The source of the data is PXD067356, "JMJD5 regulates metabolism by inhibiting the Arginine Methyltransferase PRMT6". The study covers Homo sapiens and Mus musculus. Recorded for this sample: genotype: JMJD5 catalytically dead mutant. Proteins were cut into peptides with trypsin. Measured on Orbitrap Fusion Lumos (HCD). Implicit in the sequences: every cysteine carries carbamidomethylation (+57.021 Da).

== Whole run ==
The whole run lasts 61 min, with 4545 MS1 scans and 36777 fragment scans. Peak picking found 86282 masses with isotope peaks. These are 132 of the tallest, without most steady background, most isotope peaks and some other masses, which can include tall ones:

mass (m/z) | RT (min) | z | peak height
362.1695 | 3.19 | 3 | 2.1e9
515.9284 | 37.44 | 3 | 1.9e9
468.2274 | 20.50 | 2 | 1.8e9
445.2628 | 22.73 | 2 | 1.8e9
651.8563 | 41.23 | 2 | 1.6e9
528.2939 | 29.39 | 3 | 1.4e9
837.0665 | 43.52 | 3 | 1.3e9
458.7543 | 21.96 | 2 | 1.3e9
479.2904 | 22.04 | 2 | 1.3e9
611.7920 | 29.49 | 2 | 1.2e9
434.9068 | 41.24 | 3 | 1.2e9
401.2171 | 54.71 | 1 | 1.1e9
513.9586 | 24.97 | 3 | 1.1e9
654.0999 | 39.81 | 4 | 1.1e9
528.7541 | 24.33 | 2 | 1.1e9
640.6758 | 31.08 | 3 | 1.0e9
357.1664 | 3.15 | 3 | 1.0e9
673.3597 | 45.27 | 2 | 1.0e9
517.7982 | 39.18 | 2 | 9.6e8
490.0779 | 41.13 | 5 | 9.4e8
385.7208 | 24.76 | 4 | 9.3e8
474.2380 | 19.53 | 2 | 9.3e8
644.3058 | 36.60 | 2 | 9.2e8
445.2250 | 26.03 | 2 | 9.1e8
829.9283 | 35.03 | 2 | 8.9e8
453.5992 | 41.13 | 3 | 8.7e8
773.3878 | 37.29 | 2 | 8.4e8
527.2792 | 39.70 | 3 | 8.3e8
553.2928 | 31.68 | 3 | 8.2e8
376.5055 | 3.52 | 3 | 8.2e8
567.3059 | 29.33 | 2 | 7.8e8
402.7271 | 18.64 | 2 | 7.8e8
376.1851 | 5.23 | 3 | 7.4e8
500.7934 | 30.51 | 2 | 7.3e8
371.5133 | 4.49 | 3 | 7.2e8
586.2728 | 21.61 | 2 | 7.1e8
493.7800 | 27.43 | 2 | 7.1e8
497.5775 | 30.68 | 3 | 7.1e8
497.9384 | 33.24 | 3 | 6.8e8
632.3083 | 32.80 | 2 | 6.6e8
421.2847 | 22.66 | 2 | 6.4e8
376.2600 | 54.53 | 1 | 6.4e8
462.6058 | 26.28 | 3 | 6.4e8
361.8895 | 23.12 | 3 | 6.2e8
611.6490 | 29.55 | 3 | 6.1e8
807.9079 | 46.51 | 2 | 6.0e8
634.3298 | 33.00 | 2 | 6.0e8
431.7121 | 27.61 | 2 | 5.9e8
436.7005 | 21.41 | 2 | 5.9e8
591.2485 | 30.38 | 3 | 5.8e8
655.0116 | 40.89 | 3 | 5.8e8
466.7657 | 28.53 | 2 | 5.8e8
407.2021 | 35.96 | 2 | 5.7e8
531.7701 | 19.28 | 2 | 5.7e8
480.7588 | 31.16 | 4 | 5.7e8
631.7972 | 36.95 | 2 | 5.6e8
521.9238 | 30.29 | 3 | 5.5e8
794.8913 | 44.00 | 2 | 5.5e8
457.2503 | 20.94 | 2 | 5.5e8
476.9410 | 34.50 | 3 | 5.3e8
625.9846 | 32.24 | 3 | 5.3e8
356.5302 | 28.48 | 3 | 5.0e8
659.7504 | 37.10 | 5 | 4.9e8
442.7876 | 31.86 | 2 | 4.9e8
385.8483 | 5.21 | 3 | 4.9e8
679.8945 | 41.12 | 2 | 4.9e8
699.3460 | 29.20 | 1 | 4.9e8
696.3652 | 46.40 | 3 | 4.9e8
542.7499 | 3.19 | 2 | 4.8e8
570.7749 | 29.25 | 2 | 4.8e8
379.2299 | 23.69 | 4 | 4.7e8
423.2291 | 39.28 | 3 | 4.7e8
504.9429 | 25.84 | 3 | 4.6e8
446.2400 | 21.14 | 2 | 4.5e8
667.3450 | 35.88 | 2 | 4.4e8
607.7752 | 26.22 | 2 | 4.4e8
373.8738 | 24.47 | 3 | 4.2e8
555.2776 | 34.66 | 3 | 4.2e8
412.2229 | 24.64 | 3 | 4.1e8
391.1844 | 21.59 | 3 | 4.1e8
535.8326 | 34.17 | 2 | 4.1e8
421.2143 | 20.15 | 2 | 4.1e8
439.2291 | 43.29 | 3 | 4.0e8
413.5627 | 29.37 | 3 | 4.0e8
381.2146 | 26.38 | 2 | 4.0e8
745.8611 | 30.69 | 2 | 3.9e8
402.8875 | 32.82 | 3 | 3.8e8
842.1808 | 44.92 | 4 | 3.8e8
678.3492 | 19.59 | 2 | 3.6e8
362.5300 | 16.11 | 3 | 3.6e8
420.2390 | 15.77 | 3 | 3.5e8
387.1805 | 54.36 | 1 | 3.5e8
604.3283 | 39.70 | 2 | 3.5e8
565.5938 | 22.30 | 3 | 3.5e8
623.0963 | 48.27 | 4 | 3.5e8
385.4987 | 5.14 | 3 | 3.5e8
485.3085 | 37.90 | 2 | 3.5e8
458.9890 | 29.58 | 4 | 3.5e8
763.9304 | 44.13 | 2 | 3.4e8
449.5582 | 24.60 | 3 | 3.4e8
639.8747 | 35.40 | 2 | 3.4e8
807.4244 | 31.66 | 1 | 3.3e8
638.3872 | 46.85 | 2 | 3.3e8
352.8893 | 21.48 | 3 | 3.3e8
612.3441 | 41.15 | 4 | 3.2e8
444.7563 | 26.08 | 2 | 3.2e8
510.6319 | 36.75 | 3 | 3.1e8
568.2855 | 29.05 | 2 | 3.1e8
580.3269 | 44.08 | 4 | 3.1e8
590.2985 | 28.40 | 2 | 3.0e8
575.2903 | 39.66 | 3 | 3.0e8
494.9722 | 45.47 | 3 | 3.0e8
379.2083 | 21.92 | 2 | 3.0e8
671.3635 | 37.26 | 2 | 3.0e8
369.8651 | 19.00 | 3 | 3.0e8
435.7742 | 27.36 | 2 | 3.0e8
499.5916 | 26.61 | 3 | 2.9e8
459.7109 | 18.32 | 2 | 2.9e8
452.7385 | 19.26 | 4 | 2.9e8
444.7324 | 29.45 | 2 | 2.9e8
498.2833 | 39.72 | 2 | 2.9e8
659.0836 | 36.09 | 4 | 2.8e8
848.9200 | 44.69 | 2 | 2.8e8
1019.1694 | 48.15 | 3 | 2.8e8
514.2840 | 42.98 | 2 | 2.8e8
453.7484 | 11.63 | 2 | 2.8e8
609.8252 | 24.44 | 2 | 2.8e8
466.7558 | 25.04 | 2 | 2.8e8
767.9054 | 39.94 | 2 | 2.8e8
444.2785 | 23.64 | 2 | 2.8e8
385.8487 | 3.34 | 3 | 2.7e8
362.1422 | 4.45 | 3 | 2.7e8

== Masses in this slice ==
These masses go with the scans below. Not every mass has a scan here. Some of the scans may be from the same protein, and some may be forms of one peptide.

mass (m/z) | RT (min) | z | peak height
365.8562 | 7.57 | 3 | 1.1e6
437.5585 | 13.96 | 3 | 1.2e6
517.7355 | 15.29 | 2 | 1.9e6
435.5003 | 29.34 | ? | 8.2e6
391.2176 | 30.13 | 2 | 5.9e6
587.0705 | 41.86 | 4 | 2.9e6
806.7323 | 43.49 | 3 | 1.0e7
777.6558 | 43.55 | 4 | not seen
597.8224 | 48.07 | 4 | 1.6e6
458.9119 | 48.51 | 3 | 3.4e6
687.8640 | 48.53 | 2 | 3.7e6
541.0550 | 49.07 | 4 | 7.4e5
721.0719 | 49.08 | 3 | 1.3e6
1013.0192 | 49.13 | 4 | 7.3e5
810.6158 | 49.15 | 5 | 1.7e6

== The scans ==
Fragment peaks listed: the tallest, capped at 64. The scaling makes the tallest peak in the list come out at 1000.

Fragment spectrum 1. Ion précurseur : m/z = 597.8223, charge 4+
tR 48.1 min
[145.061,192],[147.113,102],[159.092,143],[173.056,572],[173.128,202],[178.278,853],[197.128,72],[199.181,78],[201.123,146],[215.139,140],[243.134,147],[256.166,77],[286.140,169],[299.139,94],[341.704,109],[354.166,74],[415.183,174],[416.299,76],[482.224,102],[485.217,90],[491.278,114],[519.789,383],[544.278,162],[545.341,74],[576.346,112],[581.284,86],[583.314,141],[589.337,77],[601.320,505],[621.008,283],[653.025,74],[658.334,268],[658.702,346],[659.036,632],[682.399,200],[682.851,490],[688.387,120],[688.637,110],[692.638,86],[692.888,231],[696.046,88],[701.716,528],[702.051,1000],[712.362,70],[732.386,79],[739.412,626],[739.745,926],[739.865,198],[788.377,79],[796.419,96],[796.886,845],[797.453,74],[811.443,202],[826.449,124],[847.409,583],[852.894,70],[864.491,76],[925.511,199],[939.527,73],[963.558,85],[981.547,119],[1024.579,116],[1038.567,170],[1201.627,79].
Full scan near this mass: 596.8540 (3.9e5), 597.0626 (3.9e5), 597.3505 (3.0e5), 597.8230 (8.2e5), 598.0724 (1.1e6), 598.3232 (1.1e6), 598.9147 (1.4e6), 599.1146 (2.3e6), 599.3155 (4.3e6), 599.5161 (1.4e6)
Top candidate: (carb)-ELELLRQVYYGGIEHEIRK
Conf.: good
Protein: Small G protein signaling modulator 2 (SGSM2, O43147)
Peak labels:
ion	m/z
y1	147.113
y3	416.299
y4	545.341
y5	682.399
y5++	341.704
y6	811.443
y8	981.547
y8++	491.278
y9	1038.567
y9++	519.789
y10	1201.627
y10++	601.320
y11++	682.851
y12++	732.386
y13++	796.419
y14+++	583.314
y15+++	621.008
y16+++	658.702
y17+++	701.716
y18+++	739.412
b1	173.056
b2	286.140
b3	415.183
b6	797.453
b7	925.511
b8	1024.579
b16+++	658.334
a1	145.061
internal LE-CO	215.139
internal LE	243.134
y16+++ 13C	659.036
y17+++ 13C	702.051
y18+++ 13C	739.745

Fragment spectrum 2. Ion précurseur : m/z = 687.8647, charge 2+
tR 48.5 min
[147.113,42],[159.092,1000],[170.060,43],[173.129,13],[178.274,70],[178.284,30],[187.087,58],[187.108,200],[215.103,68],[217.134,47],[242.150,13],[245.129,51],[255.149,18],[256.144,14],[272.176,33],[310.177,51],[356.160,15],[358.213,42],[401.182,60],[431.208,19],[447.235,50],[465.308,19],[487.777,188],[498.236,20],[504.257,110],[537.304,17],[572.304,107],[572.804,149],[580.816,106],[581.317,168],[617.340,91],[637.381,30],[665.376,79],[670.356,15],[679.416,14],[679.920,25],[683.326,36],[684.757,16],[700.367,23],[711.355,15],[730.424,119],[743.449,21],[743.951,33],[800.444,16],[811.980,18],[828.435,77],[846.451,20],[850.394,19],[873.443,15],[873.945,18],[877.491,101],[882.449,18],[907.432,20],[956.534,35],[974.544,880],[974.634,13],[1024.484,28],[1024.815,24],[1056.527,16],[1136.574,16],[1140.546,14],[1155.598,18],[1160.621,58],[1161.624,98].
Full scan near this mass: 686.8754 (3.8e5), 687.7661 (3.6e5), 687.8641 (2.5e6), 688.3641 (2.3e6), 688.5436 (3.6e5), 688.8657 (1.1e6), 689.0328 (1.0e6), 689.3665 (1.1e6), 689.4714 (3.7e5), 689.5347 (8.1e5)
Top candidate: DVWPFLLGHYK
Conf.: firm
Protein: Small G protein signaling modulator 2 (SGSM2, O43147)
Peak labels:
ion	m/z
y1	147.113
y2	310.177
y3	447.235
y4	504.257
y5	617.340
y6	730.424
y7	877.491
y8	974.544
y8++	487.777
y9	1160.621
y9++	580.816
b2	215.103
b3	401.182
b4	498.236
y9-NH3++	572.304
a2	187.108
internal PF-CO	217.134
internal PF	245.129
internal PFL	358.213
internal WPF	431.208
internal PFLLGH	665.376
imm W	159.092
y9-NH3++ 13C	572.804

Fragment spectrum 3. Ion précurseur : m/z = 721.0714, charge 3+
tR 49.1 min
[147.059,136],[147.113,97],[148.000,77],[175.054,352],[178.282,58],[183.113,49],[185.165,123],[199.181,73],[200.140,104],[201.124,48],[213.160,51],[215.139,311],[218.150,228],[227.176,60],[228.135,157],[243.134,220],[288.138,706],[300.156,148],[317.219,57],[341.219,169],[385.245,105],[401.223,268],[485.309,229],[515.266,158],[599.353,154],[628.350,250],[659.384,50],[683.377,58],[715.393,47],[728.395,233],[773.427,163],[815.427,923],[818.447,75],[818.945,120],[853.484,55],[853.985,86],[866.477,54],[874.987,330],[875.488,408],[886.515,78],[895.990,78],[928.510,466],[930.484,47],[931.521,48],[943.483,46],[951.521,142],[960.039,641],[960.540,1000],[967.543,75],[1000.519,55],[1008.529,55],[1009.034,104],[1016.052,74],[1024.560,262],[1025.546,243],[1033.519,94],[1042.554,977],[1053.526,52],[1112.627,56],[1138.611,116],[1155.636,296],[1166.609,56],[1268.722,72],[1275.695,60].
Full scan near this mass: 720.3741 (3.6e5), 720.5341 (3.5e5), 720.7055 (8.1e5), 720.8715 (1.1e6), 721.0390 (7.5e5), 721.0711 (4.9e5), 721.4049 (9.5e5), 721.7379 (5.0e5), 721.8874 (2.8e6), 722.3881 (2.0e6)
Top candidate: LEGIITRVETYLNENLRK
Conf.: firm
Protein: Structural maintenance of chromosomes protein 3 (SMC3, Q9UQE7)
Peak labels:
ion	m/z
y1	147.113
y5	659.384
y6	773.427
y7	886.515
y13++	818.447
y14++	874.987
y15++	931.521
y16++	960.039
y17++	1024.560
y17+++	683.377
b2	243.134
b3	300.156
b10	1112.627
b11	1275.695
y3-NH3++	200.140
y14-NH3++	866.477
y16-NH3++	951.521
y17-NH3++	1016.052
a2	215.139
p-NH3+++	715.393
internal GIIT	385.245
y13++ 13C	818.945
y14++ 13C	875.488
y16++ 13C	960.540

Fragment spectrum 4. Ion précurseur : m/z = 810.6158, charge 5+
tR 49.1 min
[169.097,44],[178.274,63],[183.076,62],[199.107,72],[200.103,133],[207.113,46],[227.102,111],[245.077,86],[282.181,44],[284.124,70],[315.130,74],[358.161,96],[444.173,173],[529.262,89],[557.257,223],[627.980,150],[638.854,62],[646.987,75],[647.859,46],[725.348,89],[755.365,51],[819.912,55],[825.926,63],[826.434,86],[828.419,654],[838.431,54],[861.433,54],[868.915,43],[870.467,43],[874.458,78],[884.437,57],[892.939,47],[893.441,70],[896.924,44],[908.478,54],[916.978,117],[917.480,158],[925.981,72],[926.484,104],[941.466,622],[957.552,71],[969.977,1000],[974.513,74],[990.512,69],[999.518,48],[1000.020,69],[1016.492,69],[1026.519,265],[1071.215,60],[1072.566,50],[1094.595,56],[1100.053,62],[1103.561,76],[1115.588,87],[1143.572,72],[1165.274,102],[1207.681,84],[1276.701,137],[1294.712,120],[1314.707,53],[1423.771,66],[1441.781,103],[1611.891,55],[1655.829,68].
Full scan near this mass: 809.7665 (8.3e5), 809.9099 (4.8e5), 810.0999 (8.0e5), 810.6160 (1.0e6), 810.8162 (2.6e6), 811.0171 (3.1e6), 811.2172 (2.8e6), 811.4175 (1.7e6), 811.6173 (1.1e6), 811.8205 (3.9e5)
Top candidate: AQDEIPALSVSRPQTGLSFLGPEPEDLEDLYSRYKK
Conf.: good
Protein: 26S proteasome regulatory subunit 6B (PSMC4, P43686)
Peak labels:
ion	m/z
y7	957.552
y10	1314.707
y13	1655.829
y13++	828.419
y14++	892.939
y15++	941.466
y15+++	627.980
y16++	969.977
y16+++	646.987
y17++	1026.519
y18++	1100.053
y19++	1143.572
y28+++	1071.215
b2	200.103
b3	315.130
b4	444.173
b5	557.257
b7	725.348
b8	838.431
b16++	825.926
b18++	925.981
b19++	999.518
y13-NH3++	819.912
b2-NH3	183.076
b18-H2O++	916.978
b18-NH3++	917.480
b19-H2O++	990.512
a5	529.262
internal PA	169.097
internal PE-CO	199.107
internal PE	227.102
internal DE	245.077
internal IPA	282.181
internal GPE	284.124
internal DEI	358.161
b16++ 13C	826.434
y14++ 13C	893.441
b18++ 13C	926.484
b19++ 13C	1000.020

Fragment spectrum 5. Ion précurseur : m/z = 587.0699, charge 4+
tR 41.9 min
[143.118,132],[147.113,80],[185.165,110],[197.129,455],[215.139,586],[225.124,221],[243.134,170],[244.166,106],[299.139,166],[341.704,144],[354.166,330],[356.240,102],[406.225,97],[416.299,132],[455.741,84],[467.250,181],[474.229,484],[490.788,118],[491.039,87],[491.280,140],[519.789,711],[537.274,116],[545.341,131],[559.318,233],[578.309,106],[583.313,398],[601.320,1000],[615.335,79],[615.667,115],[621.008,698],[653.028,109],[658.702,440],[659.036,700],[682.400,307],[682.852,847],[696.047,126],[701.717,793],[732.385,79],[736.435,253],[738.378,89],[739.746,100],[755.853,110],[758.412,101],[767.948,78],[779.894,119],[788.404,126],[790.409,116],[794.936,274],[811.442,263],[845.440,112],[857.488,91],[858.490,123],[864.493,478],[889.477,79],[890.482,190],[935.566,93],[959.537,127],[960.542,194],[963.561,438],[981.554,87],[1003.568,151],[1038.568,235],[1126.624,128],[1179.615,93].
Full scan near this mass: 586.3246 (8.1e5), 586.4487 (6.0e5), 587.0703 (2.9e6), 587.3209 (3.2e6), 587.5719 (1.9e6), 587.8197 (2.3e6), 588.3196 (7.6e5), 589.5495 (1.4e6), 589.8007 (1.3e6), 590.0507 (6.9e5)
Compared with scan 1, the neutral mass is about 43.01 Da lighter. The peaks in common include that scan's y9, y9++, y10++, y12++, y14+++, y15+++, y16+++ and y17+++. Moved by the same mass: scan 1's b2 to 243.134.
Top candidate: ELELLRQVYYGGIEHEIRK
Conf.: firm
Protein: Small G protein signaling modulator 2 (SGSM2, O43147)
Peak labels:
ion	m/z
y1	147.113
y3	416.299
y4	545.341
y5	682.400
y5++	341.704
y6	811.442
y6++	406.225
y8++	491.280
y9	1038.568
y9++	519.789
y10++	601.320
y12++	732.385
y14+++	583.313
y15+++	621.008
y16+++	658.702
y17+++	701.717
b2	243.134
b2-H2O	225.124
b3-H2O	354.166
b4-H2O	467.250
b6-H2O	736.435
b7-H2O	864.493
b8-H2O	963.561
b9-H2O	1126.624
a2	215.139
y16+++ 13C	659.036

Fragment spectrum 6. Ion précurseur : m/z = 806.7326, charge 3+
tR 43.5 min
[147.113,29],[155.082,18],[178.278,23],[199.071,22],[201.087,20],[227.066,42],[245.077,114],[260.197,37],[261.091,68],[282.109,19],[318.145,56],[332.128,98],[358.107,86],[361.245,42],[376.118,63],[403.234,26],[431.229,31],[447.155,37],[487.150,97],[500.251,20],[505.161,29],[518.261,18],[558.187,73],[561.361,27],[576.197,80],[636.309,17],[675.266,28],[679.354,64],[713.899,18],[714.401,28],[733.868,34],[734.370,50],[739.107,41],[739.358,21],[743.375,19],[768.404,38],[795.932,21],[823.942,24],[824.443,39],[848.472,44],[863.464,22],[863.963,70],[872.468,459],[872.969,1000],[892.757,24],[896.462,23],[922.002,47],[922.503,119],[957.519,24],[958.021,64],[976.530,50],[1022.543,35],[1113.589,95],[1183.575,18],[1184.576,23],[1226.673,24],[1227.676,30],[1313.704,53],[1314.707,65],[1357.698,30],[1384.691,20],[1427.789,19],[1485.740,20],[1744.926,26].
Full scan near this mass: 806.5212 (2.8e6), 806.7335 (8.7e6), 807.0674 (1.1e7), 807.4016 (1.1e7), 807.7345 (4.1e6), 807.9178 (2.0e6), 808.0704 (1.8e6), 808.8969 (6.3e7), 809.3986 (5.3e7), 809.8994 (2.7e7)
Top candidate: EDMEAVPGYLSLHQSAESLTLK
Conf.: firm
Protein: Small G protein signaling modulator 2 (SGSM2, O43147)
Peak labels:
ion	m/z
y1	147.113
y2	260.197
y3	361.245
y5	561.361
y8	848.472
y9	976.530
y10	1113.589
y11	1226.673
y12	1313.704
y13++	713.899
y15++	823.942
y16++	872.468
y17++	922.002
y18++	957.519
b2	245.077
b3	376.118
b4	505.161
b5	576.197
b6	675.266
y16-H2O++	863.464
y16-NH3++	863.963
b2-H2O	227.066
b3-H2O	358.107
b4-H2O	487.150
b5-H2O	558.187
internal PG	155.082
internal EA	201.087
internal ME	261.091
internal PGY	318.145
internal MEA	332.128
internal PGYL	431.229
internal DMEA	447.155
internal PGYLS	518.261
y13++ 13C	714.401
y15++ 13C	824.443
y11 13C	1227.676
y12 13C	1314.707

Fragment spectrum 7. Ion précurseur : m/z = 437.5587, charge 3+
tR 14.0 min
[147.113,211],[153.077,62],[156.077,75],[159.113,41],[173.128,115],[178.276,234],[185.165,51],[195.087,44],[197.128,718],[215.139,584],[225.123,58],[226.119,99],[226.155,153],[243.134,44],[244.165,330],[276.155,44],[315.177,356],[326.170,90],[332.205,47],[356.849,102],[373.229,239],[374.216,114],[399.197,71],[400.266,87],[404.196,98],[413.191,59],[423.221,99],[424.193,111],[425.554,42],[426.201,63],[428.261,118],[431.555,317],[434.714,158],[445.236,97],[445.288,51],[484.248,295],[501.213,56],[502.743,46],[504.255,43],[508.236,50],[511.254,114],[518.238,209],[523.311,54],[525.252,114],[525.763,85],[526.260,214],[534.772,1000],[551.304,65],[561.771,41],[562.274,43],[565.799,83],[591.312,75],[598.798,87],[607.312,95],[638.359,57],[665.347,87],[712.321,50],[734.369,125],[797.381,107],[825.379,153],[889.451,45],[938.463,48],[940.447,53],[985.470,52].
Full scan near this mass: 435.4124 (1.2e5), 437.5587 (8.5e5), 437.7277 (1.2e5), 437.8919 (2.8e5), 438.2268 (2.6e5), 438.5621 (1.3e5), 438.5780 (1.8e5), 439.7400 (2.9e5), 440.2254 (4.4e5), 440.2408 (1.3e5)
Top candidate: EITVRGHNCPK
Conf.: firm
Protein: Probable ATP-dependent RNA helicase DDX5 (DDX5, P17844)
Peak labels:
ion	m/z
y1	147.113
y2	244.165
y3	404.196
y4	518.238
y6	712.321
y7++	434.714
y8++	484.248
y9++	534.772
y9+++	356.849
y10++	591.312
b2	243.134
y2-H2O	226.155
y4-NH3	501.213
y7-NH3++	426.201
y9-H2O++	525.763
y9-NH3++	526.260
b2-H2O	225.123
b3-H2O	326.170
b6-H2O	638.359
b8-H2O++	445.236
b9-H2O++	525.252
a2	215.139
p-H2O+++	431.555
internal GH	195.087

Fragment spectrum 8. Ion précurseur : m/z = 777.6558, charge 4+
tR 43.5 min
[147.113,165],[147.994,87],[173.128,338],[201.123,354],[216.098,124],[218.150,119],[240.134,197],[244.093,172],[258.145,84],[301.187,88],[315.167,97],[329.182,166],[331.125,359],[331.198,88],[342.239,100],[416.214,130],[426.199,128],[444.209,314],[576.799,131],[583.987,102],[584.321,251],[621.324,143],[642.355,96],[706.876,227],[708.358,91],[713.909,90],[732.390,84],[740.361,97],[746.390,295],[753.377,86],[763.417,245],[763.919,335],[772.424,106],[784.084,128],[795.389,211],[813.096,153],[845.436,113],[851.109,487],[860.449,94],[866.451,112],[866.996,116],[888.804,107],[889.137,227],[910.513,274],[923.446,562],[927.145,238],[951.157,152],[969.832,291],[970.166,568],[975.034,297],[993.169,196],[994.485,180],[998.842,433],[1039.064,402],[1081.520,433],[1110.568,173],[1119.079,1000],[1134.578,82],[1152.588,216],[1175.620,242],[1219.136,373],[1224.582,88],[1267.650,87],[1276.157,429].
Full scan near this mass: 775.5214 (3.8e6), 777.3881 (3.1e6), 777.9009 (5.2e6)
Top candidate: ISGADINSICQESGMLAVRENRYIVLAK
Conf.: firm
Protein: 26S proteasome regulatory subunit 6B (PSMC4, P43686)
Peak labels:
ion	m/z
y1	147.113
y2	218.150
y15++	866.996
y16++	910.513
y17++	975.034
y18++	1039.064
y19++	1119.079
y19+++	746.390
y20++	1175.620
y20+++	784.084
y21++	1219.136
y21+++	813.096
y22++	1276.157
y22+++	851.109
y23+++	888.804
y24+++	927.145
y26+++	969.832
y27+++	998.842
b2	201.123
b3	258.145
b4	329.182
b5	444.209
y19-NH3++	1110.568
y22-NH3++	1267.650
b3-H2O	240.134
b5-H2O	426.199
b8-H2O	740.361
a2	173.128
a4	301.187
a5	416.214
internal SGA	216.098
internal EN	244.093
internal INS	315.167
internal SGAD	331.125
y23+++ 13C	889.137
y26+++ 13C	970.166

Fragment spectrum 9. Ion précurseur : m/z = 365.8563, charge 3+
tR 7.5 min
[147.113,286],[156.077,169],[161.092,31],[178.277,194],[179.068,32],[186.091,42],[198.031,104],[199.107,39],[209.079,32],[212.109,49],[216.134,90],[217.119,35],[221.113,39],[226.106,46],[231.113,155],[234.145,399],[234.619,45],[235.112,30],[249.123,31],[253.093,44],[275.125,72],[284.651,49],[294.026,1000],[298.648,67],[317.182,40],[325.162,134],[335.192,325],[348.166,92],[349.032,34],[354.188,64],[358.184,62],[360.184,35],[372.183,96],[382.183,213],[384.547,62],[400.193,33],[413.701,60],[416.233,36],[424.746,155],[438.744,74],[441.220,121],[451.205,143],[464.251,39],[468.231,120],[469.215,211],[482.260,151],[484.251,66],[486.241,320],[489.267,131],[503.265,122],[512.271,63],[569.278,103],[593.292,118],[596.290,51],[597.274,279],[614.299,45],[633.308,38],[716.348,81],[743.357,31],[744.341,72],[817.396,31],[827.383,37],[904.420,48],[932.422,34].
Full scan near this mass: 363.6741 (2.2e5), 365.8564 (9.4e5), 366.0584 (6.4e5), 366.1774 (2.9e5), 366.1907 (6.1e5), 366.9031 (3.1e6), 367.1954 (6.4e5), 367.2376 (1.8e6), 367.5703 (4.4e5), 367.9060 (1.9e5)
Top candidate: QGRGSQFTSK
Conf.: firm
Protein: Structural maintenance of chromosomes protein 3 (SMC3, Q9UQE7)
Peak labels:
ion	m/z
y1	147.113
y2	234.145
y3	335.192
y4	482.260
y9++	484.251
b5	486.241
b6	614.299
y2-H2O	216.134
y2-NH3	217.119
y3-H2O	317.182
y4-H2O	464.251
y5-NH3	593.292
b3-NH3	325.162
b4-NH3	382.183
b5-H2O	468.231
b5-NH3	469.215
b5-H2O++	234.619
b5-NH3++	235.112
b6-H2O	596.290
b6-NH3	597.274
b6-H2O++	298.648
b7-H2O	743.357
b7-NH3	744.341
b7-H2O++	372.183
b9-NH3	932.422
p-NH3+++	360.184
internal FT-H2O	231.113
internal FT	249.123
internal GRGS	358.184

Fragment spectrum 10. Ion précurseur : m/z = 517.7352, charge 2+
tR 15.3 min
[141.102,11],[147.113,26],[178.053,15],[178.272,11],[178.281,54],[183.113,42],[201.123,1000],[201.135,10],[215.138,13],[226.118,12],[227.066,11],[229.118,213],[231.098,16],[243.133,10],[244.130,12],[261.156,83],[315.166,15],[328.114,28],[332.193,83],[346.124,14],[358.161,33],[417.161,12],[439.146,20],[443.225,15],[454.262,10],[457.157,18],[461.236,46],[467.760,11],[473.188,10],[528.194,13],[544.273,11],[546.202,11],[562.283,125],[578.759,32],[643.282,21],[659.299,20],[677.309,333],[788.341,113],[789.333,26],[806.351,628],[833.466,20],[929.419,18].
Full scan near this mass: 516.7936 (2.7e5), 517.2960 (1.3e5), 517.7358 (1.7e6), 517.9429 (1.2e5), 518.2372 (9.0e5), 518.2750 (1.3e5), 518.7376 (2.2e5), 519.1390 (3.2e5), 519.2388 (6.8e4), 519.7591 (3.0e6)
Top candidate: DLEDTEANK
Conf.: firm
Protein: Structural maintenance of chromosomes protein 3 (SMC3, Q9UQE7)
Peak labels:
ion	m/z
y1	147.113
y2	261.156
y3	332.193
y4	461.236
y5	562.283
y6	677.309
y7	806.351
b2	229.118
b3	358.161
b4	473.188
y2-NH3	244.130
y3-NH3	315.166
y4-H2O	443.225
y5-H2O	544.273
y6-H2O	659.299
y7-H2O	788.341
y7-NH3	789.333
a2	201.123
internal LE-CO	215.138
internal TE	231.098
internal LE	243.133
internal EDT-H2O	328.114
internal EDT	346.124
internal DTEA	417.161

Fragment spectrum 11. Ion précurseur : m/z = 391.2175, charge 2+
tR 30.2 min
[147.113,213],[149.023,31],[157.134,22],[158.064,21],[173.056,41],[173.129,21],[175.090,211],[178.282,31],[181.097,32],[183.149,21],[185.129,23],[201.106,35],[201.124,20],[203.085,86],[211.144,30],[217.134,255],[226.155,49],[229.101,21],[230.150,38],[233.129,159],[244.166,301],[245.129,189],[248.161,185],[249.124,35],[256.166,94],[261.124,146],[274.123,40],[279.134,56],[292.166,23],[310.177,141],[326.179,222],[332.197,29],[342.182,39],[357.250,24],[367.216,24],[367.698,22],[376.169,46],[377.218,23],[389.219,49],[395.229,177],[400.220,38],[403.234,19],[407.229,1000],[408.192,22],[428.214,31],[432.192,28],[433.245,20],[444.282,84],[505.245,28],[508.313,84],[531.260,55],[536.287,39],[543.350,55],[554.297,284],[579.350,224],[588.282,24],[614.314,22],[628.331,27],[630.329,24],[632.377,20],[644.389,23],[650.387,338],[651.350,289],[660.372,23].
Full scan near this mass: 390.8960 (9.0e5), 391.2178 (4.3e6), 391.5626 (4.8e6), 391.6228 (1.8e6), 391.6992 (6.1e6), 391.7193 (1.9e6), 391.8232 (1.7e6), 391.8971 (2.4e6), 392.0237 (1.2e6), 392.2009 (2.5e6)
Top candidate: MAALFTK
Conf.: firm
Protein: Small G protein signaling modulator 2 (SGSM2, O43147)
Peak labels:
ion	m/z
y1	147.113
y2	248.161
y3	395.229
y4	508.313
y5	579.350
y6	650.387
b2	203.085
b3	274.123
y2-H2O	230.150
y3-H2O	377.218
y6-H2O	632.377
a2	175.090
internal AAL	256.166
internal ALF	332.197
internal AALF	403.234
internal ALFT	433.245
Probable co-eluting peptide: VKGDVDISLPK/3 at m/z 390.90, with y2 244.166, y3 357.250, b4 400.220, y4 444.282, b6 614.314

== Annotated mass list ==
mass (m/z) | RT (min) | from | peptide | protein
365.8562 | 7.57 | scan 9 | QGRGSQFTSK | SMC3
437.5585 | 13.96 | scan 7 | EITVRGHNCPK | DDX5
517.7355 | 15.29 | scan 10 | DLEDTEANK | SMC3
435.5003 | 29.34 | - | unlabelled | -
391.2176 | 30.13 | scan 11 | MAALFTK | SGSM2
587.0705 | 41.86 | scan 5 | ELELLRQVYYGGIEHEIRK | SGSM2
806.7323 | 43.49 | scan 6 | EDMEAVPGYLSLHQSAESLTLK | SGSM2
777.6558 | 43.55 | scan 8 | ISGADINSICQESGMLAVRENRYIVLAK | PSMC4
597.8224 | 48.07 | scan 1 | (carb)-ELELLRQVYYGGIEHEIRK | SGSM2
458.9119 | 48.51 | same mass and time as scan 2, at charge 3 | DVWPFLLGHYK | SGSM2
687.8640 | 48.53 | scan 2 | DVWPFLLGHYK | SGSM2
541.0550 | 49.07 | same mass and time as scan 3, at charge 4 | LEGIITRVETYLNENLRK | SMC3
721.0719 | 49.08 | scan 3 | LEGIITRVETYLNENLRK | SMC3
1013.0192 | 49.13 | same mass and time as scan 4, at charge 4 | AQDEIPALSVSRPQTGLSFLGPEPEDLEDLYSRYKK | PSMC4
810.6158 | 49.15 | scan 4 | AQDEIPALSVSRPQTGLSFLGPEPEDLEDLYSRYKK | PSMC4

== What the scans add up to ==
- Scans 1, 2, 5, 6 and 11: 4 peptides of Small G protein signaling modulator 2 (SGSM2, O43147). These scans cover residues 68-74, 271-292 and 555-584 of its 1006 residues.
- Scans 3, 9 and 10: 3 peptides of Structural maintenance of chromosomes protein 3 (SMC3, Q9UQE7). These scans cover residues 379-388, 419-427 and 821-838 of its 1217 residues.
- Scans 4 and 8: 2 peptides of 26S proteasome regulatory subunit 6B (PSMC4, P43686). These scans cover residues 11-46 and 370-397 of its 418 residues.